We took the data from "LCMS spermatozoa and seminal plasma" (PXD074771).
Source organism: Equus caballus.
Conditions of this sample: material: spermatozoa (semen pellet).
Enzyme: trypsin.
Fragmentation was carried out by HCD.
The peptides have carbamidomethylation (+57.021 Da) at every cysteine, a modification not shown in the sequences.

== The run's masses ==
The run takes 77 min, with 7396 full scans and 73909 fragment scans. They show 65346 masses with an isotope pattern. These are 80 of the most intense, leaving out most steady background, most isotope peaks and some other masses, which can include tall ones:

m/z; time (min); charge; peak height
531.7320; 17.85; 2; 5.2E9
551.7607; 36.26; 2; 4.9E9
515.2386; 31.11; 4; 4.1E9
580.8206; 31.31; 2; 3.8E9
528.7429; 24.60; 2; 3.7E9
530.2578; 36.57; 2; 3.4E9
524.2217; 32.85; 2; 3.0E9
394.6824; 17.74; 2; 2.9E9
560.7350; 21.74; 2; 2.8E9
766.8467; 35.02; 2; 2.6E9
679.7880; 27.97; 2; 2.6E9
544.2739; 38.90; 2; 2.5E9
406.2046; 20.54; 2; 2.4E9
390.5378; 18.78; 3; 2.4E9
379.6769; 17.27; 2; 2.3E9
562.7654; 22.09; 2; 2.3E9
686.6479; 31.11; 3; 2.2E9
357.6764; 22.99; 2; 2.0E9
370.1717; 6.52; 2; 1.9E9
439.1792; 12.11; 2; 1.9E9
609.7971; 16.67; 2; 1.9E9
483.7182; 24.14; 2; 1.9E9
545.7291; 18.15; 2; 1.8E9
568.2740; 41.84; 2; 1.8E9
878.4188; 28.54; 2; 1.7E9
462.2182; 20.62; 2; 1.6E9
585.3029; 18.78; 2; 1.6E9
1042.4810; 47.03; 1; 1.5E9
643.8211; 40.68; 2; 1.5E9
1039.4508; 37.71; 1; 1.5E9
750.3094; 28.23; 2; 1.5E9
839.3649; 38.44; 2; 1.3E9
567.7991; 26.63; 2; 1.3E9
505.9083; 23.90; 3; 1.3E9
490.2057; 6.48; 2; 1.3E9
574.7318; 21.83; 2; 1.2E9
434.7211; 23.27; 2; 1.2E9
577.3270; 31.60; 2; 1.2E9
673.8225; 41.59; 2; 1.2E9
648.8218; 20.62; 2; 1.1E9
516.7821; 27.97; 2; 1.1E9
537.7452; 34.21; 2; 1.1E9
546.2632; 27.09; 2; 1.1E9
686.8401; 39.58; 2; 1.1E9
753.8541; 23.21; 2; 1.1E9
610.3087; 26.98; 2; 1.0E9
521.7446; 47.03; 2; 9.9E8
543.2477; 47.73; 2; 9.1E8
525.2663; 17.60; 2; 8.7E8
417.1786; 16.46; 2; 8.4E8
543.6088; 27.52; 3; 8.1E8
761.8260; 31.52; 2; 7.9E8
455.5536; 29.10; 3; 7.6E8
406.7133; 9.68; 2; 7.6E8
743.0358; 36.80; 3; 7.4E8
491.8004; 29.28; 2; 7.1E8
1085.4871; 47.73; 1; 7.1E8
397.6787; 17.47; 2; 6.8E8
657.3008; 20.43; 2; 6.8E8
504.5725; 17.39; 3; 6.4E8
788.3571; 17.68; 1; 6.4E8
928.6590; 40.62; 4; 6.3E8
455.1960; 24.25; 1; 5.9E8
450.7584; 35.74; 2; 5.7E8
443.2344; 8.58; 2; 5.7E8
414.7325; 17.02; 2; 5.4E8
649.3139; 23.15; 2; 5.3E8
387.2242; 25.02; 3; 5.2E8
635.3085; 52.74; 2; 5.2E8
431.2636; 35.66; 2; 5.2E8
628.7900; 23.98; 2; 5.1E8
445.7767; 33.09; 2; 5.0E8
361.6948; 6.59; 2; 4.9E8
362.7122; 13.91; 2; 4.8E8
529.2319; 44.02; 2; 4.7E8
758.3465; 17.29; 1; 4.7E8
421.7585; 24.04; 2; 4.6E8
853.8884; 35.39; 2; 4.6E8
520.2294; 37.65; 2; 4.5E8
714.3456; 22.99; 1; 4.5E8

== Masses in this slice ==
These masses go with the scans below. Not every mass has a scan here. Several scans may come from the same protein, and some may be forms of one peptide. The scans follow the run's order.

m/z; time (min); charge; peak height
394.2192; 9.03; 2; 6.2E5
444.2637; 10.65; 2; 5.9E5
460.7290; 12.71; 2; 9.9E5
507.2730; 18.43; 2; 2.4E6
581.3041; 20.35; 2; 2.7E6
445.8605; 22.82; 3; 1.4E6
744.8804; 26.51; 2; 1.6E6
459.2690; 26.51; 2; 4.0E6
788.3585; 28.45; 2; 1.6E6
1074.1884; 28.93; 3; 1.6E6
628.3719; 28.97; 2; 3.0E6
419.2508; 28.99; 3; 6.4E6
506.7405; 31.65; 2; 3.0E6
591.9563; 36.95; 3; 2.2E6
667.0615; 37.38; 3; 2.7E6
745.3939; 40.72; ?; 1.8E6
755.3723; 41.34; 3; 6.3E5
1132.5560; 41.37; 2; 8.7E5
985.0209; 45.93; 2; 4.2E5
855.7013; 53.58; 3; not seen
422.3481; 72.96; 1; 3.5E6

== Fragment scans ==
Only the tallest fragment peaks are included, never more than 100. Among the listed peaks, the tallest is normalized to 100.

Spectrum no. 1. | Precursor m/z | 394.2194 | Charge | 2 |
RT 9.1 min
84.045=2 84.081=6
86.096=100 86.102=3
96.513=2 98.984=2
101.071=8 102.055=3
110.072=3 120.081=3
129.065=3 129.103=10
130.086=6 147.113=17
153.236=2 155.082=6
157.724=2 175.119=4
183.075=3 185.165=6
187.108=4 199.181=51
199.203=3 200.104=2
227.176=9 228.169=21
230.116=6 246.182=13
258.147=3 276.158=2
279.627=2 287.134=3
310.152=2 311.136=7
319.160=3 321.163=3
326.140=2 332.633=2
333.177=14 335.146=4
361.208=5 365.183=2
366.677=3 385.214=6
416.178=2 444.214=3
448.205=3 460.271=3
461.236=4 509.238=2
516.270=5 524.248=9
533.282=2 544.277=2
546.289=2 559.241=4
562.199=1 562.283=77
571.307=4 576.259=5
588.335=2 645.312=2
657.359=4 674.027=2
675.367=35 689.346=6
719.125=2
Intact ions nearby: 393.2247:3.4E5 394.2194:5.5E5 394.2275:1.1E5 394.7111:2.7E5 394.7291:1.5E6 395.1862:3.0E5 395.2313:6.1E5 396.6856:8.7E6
ID: QAQVDVK (confidence 99%)
Protein: Succinate--CoA ligase [ADP-forming] subunit beta, mitochondrial (SUCLA2, F6ZY52)
Fragment matches: Imm-Q-NH3 84.045, Imm-K-NH3 84.081, a1 101.071, y1-H2O 129.103, y1-NH3 130.086, y1 147.113, b2-NH3 183.075, b2 200.104, y2-H2O 228.169, y2 246.182, b3-H2O 310.152, b3-NH3 311.136, y3 361.208, parent-H2O 2+ 385.214, b5-H2O 524.248, y5-NH3 571.307, y5 588.335

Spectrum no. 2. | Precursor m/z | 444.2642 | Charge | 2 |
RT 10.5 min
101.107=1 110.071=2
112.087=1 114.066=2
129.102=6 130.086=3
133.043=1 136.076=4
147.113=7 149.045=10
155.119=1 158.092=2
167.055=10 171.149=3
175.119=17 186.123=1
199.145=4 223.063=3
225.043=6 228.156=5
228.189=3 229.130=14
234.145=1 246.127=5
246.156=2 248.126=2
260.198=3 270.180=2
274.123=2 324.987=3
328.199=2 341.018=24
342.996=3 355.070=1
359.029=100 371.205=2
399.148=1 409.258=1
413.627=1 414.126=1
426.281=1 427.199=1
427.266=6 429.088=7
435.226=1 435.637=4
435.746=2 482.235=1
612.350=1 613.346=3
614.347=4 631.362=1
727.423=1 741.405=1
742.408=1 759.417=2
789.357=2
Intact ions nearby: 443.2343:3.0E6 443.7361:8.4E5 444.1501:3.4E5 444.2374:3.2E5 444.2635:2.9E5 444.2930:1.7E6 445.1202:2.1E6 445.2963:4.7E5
ID: KQEELLK (confidence 90%)
Protein: Programmed cell death 6-interacting protein (PDCD6IP, A0A3Q2HWB5)
Fragment matches: a1 101.107, y1-H2O 129.102, y1-NH3 130.086, y1 147.113, y2 260.198, b6 2+ 371.205, parent-NH3 2+ 435.746, y5-H2O 613.346, y5-NH3 614.347, y5 631.362, b6 741.405, y6-NH3 742.408, y6 759.417

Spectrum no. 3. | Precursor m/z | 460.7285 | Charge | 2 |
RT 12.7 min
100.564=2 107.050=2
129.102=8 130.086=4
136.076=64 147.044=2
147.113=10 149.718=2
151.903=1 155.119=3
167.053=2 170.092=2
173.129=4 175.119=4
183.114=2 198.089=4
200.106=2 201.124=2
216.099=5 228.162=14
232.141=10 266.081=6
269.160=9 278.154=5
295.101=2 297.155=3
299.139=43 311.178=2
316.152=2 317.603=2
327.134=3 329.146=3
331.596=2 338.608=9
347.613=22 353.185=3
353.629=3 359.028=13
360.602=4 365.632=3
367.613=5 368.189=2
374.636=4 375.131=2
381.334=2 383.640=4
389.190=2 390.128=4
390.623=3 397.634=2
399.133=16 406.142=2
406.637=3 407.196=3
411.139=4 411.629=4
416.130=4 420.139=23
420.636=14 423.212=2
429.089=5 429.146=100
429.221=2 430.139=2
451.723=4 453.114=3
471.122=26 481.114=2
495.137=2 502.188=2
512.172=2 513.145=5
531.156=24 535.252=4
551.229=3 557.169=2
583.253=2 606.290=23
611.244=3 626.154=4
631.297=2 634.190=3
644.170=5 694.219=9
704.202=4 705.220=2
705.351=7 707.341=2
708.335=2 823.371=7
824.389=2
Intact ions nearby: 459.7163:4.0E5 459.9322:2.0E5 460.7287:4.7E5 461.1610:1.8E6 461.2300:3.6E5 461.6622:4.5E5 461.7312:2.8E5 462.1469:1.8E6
ID: GGTVAQEMK (confidence 90%)
Protein: Hormone-sensitive lipase (LIPE, A0A5F5PSX1)
Fragment matches: y1-H2O 129.102, y1-NH3 130.086, y1 147.113, b3-H2O 198.089, b3 216.099, y2 278.154, b4-H2O 297.155, y6 2+ 353.185, b5-H2O 368.189, y3-H2O 389.190, y3 407.196, y8-H2O 2+ 423.212, parent-H2O 2+ 451.723, y4 535.252, y5 606.290, y6 705.351

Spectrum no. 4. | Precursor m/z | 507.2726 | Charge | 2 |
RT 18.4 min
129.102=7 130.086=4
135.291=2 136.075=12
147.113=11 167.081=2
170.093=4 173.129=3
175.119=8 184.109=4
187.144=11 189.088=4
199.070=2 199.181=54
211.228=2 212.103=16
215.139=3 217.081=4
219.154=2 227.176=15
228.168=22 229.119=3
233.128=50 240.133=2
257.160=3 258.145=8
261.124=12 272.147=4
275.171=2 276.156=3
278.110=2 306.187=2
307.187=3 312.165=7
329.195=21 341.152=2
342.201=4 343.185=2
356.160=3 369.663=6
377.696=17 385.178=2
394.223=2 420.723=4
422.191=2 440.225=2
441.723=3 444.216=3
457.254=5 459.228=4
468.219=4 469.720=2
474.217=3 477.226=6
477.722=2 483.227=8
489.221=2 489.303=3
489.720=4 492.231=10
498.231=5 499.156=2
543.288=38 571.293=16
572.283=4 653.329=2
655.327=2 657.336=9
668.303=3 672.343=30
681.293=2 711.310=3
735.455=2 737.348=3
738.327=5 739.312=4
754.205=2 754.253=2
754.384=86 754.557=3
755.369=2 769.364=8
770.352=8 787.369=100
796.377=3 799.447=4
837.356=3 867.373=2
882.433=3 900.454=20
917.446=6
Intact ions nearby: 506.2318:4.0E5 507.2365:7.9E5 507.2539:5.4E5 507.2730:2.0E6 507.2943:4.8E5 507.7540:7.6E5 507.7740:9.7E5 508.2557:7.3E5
ID: LLDTNQPGR (confidence 99%)
Protein: Hormone-sensitive lipase (LIPE, A0A5F5PSX1)
Fragment matches: y1 175.119, a2 199.181, b2 227.176, y3-NH3 312.165, y3 329.195, b3 342.201, y4-NH3 440.225, y8-H2O 2+ 441.723, y4 457.254, y5 571.293, y6 672.343, y7-H2O 769.364, y7 787.369, y8 900.454

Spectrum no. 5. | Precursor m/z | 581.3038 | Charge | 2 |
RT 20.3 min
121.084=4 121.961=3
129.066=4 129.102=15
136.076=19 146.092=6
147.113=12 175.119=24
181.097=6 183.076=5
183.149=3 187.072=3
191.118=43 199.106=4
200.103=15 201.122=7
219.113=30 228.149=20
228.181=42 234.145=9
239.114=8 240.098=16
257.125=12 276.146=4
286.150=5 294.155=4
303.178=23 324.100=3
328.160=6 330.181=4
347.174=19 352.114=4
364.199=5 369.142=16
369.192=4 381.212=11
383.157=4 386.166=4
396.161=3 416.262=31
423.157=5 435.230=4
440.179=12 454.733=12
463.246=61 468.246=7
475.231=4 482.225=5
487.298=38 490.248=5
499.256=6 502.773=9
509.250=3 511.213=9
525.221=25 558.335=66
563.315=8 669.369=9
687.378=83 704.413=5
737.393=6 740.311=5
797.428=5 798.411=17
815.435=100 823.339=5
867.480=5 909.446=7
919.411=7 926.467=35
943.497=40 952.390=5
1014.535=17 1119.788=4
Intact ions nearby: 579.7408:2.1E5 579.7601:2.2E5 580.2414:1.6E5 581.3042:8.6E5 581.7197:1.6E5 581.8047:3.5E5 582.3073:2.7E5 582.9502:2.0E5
ID: FAQQEAALQR (confidence 99%)
Protein: Hormone-sensitive lipase (LIPE, A0A5F5PSX1)
Fragment matches: y1 175.119, a2 191.118, int AQ 200.103, b2 219.113, int QQ 257.125, y2-NH3 286.150, y2 303.178, int AQQ 328.160, b3 347.174, int QQE 386.166, y3 416.262, y8-H2O 2+ 463.246, b4 475.231, y4 487.298, y9-NH3 2+ 499.256, y5 558.335, y6-H2O 669.369, y6 687.378, y7-H2O 797.428, y7-NH3 798.411, y7 815.435, y8-NH3 926.467, y8 943.497, y9 1014.535

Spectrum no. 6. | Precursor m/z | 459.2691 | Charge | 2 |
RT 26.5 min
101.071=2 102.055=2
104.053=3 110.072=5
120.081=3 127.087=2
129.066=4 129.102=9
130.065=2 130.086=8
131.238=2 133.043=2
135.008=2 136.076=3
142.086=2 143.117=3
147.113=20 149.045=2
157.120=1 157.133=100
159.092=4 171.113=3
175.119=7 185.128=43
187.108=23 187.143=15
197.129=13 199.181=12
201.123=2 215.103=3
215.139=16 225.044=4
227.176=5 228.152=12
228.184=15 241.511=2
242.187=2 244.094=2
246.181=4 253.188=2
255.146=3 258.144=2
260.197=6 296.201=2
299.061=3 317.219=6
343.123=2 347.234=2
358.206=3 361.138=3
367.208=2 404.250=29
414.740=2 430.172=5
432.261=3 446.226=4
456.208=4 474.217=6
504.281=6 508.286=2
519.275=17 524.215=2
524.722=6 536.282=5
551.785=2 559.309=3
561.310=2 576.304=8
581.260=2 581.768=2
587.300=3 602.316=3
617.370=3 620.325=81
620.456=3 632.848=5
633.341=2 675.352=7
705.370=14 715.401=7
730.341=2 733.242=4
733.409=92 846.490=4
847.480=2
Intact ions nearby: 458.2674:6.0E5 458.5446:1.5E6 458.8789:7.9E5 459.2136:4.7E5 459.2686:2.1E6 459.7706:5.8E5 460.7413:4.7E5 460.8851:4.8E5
ID: ALITDSGLK (confidence 99%)
Protein: Succinate--CoA ligase [ADP-forming] subunit beta, mitochondrial (SUCLA2, F6ZY52)
Fragment matches: y1-H2O 129.102, y1-NH3 130.086, int GL-CO 143.117, y1 147.113, a2 157.133, int GL 171.113, b2 185.128, int IT-CO 187.143, int IT-H2O 197.129, int LI-CO 199.181, int IT 215.139, int LI 227.176, y2-H2O 242.187, int SGL 258.144, y2 260.197, y3 317.219, y7-H2O 2+ 358.206, int TDSG 361.138, y7 2+ 367.208, y4 404.250, y5 519.275, y6-H2O 602.316, y6 620.325, y7-H2O 715.401, y7 733.409, y8 846.490

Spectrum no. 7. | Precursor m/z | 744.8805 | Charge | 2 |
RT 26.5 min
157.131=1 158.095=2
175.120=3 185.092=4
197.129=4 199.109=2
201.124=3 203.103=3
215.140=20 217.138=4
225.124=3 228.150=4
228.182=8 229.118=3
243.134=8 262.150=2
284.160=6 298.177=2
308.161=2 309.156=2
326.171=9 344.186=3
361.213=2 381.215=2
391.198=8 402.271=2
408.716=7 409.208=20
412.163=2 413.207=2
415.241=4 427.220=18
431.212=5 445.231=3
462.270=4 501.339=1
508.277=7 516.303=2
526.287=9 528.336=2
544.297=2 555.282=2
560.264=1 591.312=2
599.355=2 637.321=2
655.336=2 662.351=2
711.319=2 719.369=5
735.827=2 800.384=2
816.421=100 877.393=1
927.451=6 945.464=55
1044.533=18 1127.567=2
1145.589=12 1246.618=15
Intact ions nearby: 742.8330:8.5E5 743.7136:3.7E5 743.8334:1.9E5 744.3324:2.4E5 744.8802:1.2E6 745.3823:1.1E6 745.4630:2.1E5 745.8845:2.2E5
ID: EITTVEPGAETVSR (confidence 99%)
Protein: Hormone-sensitive lipase (LIPE, A0A5F5PSX1)
Fragment matches: y1-NH3 158.095, y1 175.120, int TT-H2O 185.092, int TV 201.124, int TT 203.103, a2 215.140, b2-H2O 225.124, int VE 229.118, b2 243.134, y2 262.150, b3-H2O 326.171, b3 344.186, y3 361.213, y8 2+ 408.716, b4-H2O 427.220, int TTVE 431.212, b4 445.231, y4 462.270, a5 516.303, b5-H2O 526.287, b5 544.297, int PGAETV 555.282, y5 591.312, b6-H2O 655.336, y6 662.351, y7 719.369, y8 816.421, y9-H2O 927.451, y9 945.464, y10 1044.533, y11-H2O 1127.567, y11 1145.589, y12 1246.618

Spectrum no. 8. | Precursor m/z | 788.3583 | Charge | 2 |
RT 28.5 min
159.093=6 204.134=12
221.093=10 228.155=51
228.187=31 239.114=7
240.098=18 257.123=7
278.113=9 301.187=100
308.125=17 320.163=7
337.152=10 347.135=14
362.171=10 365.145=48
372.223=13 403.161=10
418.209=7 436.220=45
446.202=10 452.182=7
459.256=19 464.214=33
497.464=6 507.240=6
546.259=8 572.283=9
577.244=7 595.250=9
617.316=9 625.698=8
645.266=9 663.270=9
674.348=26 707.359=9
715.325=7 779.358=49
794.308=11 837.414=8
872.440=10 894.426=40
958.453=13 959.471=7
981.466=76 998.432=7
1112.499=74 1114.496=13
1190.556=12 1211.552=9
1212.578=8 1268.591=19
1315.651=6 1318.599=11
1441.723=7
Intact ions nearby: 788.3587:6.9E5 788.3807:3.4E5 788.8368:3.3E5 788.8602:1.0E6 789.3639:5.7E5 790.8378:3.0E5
ID: SGYGVMSGYGGTSAPGK (confidence 99%)
Protein: Hormone-sensitive lipase (LIPE, A0A5F5PSX1)
Fragment matches: y2 204.134, int GY 221.093, int GYG 278.113, y3 301.187, b3 308.125, int YGV 320.163, a4 337.152, b4-H2O 347.135, b4 365.145, y4 372.223, a5 436.220, b5-H2O 446.202, y5 459.256, b5 464.214, b6-H2O 577.244, b6 595.250, y7 617.316, y8 674.348, parent-H2O 2+ 779.358, y9 837.414, y10 894.426, y11 981.466, y12 1112.499, y13 1211.552, y14 1268.591

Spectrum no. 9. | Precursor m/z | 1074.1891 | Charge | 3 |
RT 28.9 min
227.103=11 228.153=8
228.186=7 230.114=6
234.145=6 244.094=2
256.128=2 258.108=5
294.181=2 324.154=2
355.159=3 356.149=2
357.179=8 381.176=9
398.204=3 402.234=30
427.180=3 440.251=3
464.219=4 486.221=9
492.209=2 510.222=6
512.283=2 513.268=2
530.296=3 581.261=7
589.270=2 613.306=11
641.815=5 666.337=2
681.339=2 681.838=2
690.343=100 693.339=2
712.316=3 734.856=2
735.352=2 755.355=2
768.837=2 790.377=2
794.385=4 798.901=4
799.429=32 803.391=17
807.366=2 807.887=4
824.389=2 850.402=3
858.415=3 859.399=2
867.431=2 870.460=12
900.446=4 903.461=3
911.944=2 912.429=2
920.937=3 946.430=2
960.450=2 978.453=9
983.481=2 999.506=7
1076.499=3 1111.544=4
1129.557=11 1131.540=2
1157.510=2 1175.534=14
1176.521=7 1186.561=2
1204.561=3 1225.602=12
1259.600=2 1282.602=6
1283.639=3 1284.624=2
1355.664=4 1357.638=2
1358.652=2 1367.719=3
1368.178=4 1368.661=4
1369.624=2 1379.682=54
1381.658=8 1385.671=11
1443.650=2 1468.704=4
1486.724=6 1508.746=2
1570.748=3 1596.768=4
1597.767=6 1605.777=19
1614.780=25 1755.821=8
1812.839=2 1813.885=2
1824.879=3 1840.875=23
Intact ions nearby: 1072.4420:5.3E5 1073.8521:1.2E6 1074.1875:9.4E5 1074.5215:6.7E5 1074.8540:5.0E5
ID: LDQEPEPHQTPITQPEPGPEEAPTAQPASK at M+1 (confidence 99%)
Protein: Hormone-sensitive lipase (LIPE, A0A5F5PSX1)
Fragment matches: int EP 227.103, int QT 230.114, y2 234.145, int DQ 244.094, int PAS 256.128, int QE 258.108, int PEP 324.154, int QEP 355.159, b3 357.179, int PEPG 381.176, int PTAQ 398.204, y4 402.234, int PEEA 427.180, int QTPI 440.251, b4 486.221, int PGPEE 510.222, y5-H2O 512.283, y5-NH3 513.268, y5 530.296, int PGPEEA 581.261, int PEPHQ 589.270, y12 2+ 613.306, y13 2+ 641.815, y14-H2O 2+ 681.339, y14-NH3 2+ 681.838, y14 2+ 690.343, b12 2+ 693.339, b6 712.316, b13-H2O 2+ 734.856, b13-NH3 2+ 735.352, y16-H2O 2+ 794.385, b14-H2O 2+ 798.901, y8 799.429, y16 2+ 803.391, b14 2+ 807.887, y17-H2O 2+ 858.415, y17 2+ 867.431, y9 870.460, b16-H2O 2+ 911.944, b16-NH3 2+ 912.429, b16 2+ 920.937, b8 946.430, b17-H2O 2+ 960.450, y10 999.506, y11-NH3 1111.544, b10-H2O 1157.510, b10 1175.534, y12 1225.602, b23 2+ 1259.600, y26-H2O 2+ 1358.652, b12-NH3 1368.661, y14 1379.682, b12 1385.671, b13-H2O 1468.704, b13 1486.724, y15 1508.746, b14-H2O 1596.768, b14-NH3 1597.767, y16 1605.777, b14 1614.780, b16 1840.875

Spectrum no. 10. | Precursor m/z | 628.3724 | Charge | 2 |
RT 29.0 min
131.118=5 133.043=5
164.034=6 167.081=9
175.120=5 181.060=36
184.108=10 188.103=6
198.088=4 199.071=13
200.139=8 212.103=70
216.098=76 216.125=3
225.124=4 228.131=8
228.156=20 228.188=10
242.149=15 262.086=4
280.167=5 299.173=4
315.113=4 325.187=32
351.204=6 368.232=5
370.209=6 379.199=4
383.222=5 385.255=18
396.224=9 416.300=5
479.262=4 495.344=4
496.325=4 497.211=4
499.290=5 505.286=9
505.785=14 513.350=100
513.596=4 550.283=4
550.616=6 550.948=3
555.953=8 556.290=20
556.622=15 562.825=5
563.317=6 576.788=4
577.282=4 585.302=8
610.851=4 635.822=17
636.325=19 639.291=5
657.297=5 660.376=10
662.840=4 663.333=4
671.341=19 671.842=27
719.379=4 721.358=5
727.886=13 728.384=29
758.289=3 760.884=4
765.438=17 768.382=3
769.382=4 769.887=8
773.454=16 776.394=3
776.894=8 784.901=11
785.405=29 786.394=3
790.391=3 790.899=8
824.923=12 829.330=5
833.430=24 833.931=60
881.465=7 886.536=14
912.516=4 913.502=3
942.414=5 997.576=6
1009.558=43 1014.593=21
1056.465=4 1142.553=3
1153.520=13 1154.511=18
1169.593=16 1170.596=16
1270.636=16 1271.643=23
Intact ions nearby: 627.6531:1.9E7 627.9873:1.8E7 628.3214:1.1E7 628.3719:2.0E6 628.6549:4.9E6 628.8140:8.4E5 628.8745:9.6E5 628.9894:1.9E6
ID: IQQIEKDILR (confidence 90%)
Protein: Adenomatous polyposis coli protein (APC, A0A3Q2H7L9)
Fragment matches: y1 175.120, b2-NH3 225.124, b2 242.149, b3 370.209, y4-NH3 499.290, y9-H2O 2+ 562.825, y9-NH3 2+ 563.317, y6 773.454, y7 886.536, y8-NH3 997.576, y8 1014.593
Probably mixed in: SQPNLATCPFHDPLRK (3+), giving b2 216.098, y3 416.300, y4 513.350, y6 765.438, y8 1009.558, y9 1169.593, y10 1270.636

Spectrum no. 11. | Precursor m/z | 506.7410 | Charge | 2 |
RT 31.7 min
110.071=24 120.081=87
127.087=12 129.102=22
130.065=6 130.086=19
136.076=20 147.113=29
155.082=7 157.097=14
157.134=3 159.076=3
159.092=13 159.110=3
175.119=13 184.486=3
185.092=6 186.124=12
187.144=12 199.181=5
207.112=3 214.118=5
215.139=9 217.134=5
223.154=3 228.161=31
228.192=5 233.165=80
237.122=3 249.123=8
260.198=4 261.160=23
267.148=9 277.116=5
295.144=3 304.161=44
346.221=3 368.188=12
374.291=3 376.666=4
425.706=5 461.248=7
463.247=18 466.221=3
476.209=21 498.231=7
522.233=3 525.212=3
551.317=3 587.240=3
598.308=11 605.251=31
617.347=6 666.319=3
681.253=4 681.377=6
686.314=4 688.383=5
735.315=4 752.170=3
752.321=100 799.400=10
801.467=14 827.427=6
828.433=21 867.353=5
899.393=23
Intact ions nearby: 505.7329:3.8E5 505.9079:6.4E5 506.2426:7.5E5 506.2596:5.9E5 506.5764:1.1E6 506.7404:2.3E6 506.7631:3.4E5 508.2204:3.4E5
ID: LFFEGDER (confidence 99%)
Protein: Hormone-sensitive lipase (LIPE, A0A5F5PSX1)
Fragment matches: Imm-F 120.081, y1 175.119, a2 233.165, int FE-CO 249.123, b2 261.160, int FF-CO 267.148, int FE 277.116, int FF 295.144, y2 304.161, y6 2+ 376.666, y4 476.209, parent-NH3 2+ 498.231, y5-H2O 587.240, y5 605.251, y6 752.321, y7 899.393

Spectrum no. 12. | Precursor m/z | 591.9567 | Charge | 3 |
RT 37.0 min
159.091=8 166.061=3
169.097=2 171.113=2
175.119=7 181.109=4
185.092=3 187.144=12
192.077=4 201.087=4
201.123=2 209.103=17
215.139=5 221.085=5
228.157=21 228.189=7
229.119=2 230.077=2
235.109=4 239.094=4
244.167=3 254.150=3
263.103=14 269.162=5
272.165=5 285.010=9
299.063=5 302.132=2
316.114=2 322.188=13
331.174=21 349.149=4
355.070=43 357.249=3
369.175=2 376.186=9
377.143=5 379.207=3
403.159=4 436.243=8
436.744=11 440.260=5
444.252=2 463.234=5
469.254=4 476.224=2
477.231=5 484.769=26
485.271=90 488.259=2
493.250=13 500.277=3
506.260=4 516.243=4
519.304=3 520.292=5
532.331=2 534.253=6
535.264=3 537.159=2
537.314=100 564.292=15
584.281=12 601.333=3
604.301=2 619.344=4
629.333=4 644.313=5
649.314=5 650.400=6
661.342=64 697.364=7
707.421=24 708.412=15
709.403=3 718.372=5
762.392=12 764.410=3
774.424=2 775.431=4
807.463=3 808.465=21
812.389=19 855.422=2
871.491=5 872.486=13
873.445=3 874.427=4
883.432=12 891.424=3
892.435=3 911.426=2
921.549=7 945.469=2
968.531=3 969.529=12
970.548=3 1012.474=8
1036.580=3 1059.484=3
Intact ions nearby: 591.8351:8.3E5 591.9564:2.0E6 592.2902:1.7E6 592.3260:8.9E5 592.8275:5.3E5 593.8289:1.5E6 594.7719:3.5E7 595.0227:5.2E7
ID: AHLFDLDAETPANGFR (confidence 99%)
Protein: Hormone-sensitive lipase (LIPE, A0A5F5PSX1)
Fragment matches: y1 175.119, a2 181.109, b2 209.103, int AET 302.132, int DAE 316.114, b3 322.188, y6 2+ 331.174, int LFD 376.186, y3 379.207, b4 469.254, y4-NH3 476.224, y4 493.250, y5 564.292, b5 584.281, y6-NH3 644.313, y6 661.342, b6 697.364, y7 762.392, b7 812.389, b8 883.432, y8 891.424, y8 isotope 892.435, b9 1012.474, y10-H2O 1059.484

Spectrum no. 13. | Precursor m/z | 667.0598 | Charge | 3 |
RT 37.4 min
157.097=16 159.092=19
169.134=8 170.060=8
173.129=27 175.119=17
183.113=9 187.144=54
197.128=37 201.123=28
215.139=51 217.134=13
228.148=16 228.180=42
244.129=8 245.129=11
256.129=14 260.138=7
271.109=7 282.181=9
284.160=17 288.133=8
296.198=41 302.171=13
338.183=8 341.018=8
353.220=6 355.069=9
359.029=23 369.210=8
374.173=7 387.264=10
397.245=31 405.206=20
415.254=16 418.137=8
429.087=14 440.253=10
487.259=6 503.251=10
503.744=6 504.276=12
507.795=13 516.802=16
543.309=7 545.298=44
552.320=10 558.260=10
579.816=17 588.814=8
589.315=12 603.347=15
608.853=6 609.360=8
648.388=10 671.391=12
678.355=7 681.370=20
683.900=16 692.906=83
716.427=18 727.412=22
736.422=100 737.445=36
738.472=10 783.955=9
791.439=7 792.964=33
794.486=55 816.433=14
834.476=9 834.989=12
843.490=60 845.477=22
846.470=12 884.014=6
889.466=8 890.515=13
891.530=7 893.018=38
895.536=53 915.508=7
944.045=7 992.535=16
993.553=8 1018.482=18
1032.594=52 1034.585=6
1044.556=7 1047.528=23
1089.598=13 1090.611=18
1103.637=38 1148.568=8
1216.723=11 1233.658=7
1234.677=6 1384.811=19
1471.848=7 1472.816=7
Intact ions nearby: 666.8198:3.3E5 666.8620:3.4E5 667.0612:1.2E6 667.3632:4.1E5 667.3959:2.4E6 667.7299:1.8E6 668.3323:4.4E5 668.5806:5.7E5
ID: LTVTISPALAHTGPGPVLVR (confidence 99%)
Protein: Hormone-sensitive lipase (LIPE, A0A5F5PSX1)
Fragment matches: int TV-CO 173.129, y1 175.119, int TV-H2O 183.113, a2 187.144, b2-H2O 197.128, int TV 201.123, b2 215.139, int SPA 256.129, int PAL 282.181, int TVT-H2O 284.160, b3-H2O 296.198, int TVT 302.171, int PALA 353.220, int ISPA 369.210, b4-H2O 397.245, b4 415.254, y10-H2O 2+ 507.795, y10 2+ 516.802, y11-H2O 2+ 543.309, y11 2+ 552.320, b12 2+ 603.347, y12 2+ 608.853, y12 2+ isotope 609.360, y14-H2O 2+ 683.900, y14 2+ 692.906, y15-H2O 2+ 727.412, y15 2+ 736.422, y16-H2O 2+ 783.955, y16 2+ 792.964, y8 794.486, y17-H2O 2+ 834.476, y17 2+ 843.490, y18-H2O 2+ 884.014, y18 2+ 893.018, y9 895.536, y10 1032.594, y11 1103.637, y12 1216.723, y14 1384.811, y15 1471.848
Probably mixed in: VGSPFELVVSGNK (2+), giving b2 157.097, b3 244.129, y4 405.206, y5 504.276, y7 716.427, y8 845.477, y9 992.535, y10 1089.598

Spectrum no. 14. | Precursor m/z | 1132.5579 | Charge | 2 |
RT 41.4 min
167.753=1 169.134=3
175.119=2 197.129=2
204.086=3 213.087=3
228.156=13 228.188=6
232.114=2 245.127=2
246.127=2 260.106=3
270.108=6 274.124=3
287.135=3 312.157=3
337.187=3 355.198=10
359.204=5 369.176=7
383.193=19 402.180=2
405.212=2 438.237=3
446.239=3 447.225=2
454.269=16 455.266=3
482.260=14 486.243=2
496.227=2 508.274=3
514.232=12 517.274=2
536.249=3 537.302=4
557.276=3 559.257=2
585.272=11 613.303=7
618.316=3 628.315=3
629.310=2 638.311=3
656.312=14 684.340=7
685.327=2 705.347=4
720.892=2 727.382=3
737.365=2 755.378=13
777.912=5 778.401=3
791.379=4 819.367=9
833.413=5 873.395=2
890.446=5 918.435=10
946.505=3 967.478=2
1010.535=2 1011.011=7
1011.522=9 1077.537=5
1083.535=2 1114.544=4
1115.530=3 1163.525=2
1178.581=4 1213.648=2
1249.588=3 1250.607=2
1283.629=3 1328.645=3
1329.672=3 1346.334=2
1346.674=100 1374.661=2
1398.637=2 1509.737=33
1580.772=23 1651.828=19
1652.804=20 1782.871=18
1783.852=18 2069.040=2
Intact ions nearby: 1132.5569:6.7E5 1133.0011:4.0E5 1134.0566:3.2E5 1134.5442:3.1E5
ID: VPDGIMAAYPATMLQSTASPSR (confidence 99%)
Protein: Hormone-sensitive lipase (LIPE, A0A5F5PSX1)
Fragment matches: a2 169.134, y1 175.119, b2 197.129, int PD 213.087, y2-NH3 245.127, int PDG 270.108, int MAA 274.124, b3 312.157, y3 359.204, b4 369.176, int PDGI 383.193, y4 446.239, a5 454.269, b5 482.260, int PDGIM 514.232, y5 517.274, int PDGIMA 585.272, b6 613.303, y6 618.316, b7 684.340, y7 705.347, a8 727.382, b8-H2O 737.365, b8 755.378, y8 833.413, a9 890.446, b9 918.435, y9 946.505, y10 1077.537, y11 1178.581, y13-H2O 1328.645, y13-NH3 1329.672, y13 1346.674, y14 1509.737, y15 1580.772, y16 1651.828, y17 1782.871

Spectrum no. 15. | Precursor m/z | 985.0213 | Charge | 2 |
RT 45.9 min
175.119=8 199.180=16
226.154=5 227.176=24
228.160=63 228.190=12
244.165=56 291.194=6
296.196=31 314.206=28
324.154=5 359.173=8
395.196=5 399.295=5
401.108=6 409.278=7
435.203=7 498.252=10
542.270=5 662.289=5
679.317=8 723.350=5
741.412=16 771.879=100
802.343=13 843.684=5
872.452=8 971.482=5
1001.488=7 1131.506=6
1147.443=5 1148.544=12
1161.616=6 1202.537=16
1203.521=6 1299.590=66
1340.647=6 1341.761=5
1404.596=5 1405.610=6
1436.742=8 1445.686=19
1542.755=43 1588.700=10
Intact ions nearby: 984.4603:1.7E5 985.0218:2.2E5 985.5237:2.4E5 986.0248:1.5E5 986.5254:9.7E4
ID: LLSLPPEAFEMPLTADPK (confidence 99%)
Protein: Hormone-sensitive lipase (LIPE, A0A5F5PSX1)
Fragment matches: a2 199.180, y2-H2O 226.154, b2 227.176, y2 244.165, b3-H2O 296.196, b3 314.206, int PPE 324.154, b4-H2O 409.278, int PLTAD 498.252, y13 2+ 723.350, y7 741.412, y14 2+ 771.879, y8 872.452, y9 1001.488, y13 1445.686, y14 1542.755

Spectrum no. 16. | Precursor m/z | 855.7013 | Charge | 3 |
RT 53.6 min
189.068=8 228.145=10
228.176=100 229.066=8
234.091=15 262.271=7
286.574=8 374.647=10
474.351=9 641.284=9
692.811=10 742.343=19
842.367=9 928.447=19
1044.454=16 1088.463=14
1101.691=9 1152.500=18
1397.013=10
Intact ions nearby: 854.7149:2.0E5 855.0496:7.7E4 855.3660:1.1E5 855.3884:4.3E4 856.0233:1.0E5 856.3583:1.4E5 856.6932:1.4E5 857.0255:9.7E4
ID: no confident match

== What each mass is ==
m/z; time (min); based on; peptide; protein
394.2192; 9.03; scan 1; QAQVDVK; SUCLA2
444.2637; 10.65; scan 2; KQEELLK; PDCD6IP
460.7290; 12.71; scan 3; GGTVAQEMK; LIPE
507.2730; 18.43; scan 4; LLDTNQPGR; LIPE
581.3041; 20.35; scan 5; FAQQEAALQR; LIPE
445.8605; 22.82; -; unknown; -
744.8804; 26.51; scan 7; EITTVEPGAETVSR; LIPE
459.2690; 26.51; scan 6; ALITDSGLK; SUCLA2
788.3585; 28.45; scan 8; SGYGVMSGYGGTSAPGK; LIPE
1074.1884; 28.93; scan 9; LDQEPEPHQTPITQPEPGPEEAPTAQPASK at M+1; LIPE
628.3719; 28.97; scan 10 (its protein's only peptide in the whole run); IQQIEKDILR; APC (rests on one peptide)
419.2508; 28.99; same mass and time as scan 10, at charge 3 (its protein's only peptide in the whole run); IQQIEKDILR; APC (rests on one peptide)
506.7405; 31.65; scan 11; LFFEGDER; LIPE
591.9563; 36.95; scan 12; AHLFDLDAETPANGFR; LIPE
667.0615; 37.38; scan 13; LTVTISPALAHTGPGPVLVR; LIPE
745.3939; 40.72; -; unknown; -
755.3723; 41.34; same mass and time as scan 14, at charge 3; VPDGIMAAYPATMLQSTASPSR; LIPE
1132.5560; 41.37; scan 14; VPDGIMAAYPATMLQSTASPSR; LIPE
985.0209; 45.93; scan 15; LLSLPPEAFEMPLTADPK; LIPE
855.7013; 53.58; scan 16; unknown; -
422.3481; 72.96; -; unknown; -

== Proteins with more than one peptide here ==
- Scans 1 and 6: 2 peptides of Succinate--CoA ligase [ADP-forming] subunit beta, mitochondrial (SUCLA2, F6ZY52). These scans cover residues 418-426 and 489-495 of its 500 residues.
- Scans 3, 4, 5, 7, 8, 9, 11, 12, 13, 14 and 15: 11 peptides of Hormone-sensitive lipase (LIPE, A0A5F5PSX1). These scans cover residues 12-55, 121-130, 269-277, 284-300, 378-393, 451-467, 586-623 and 764-785 of its 1081 residues.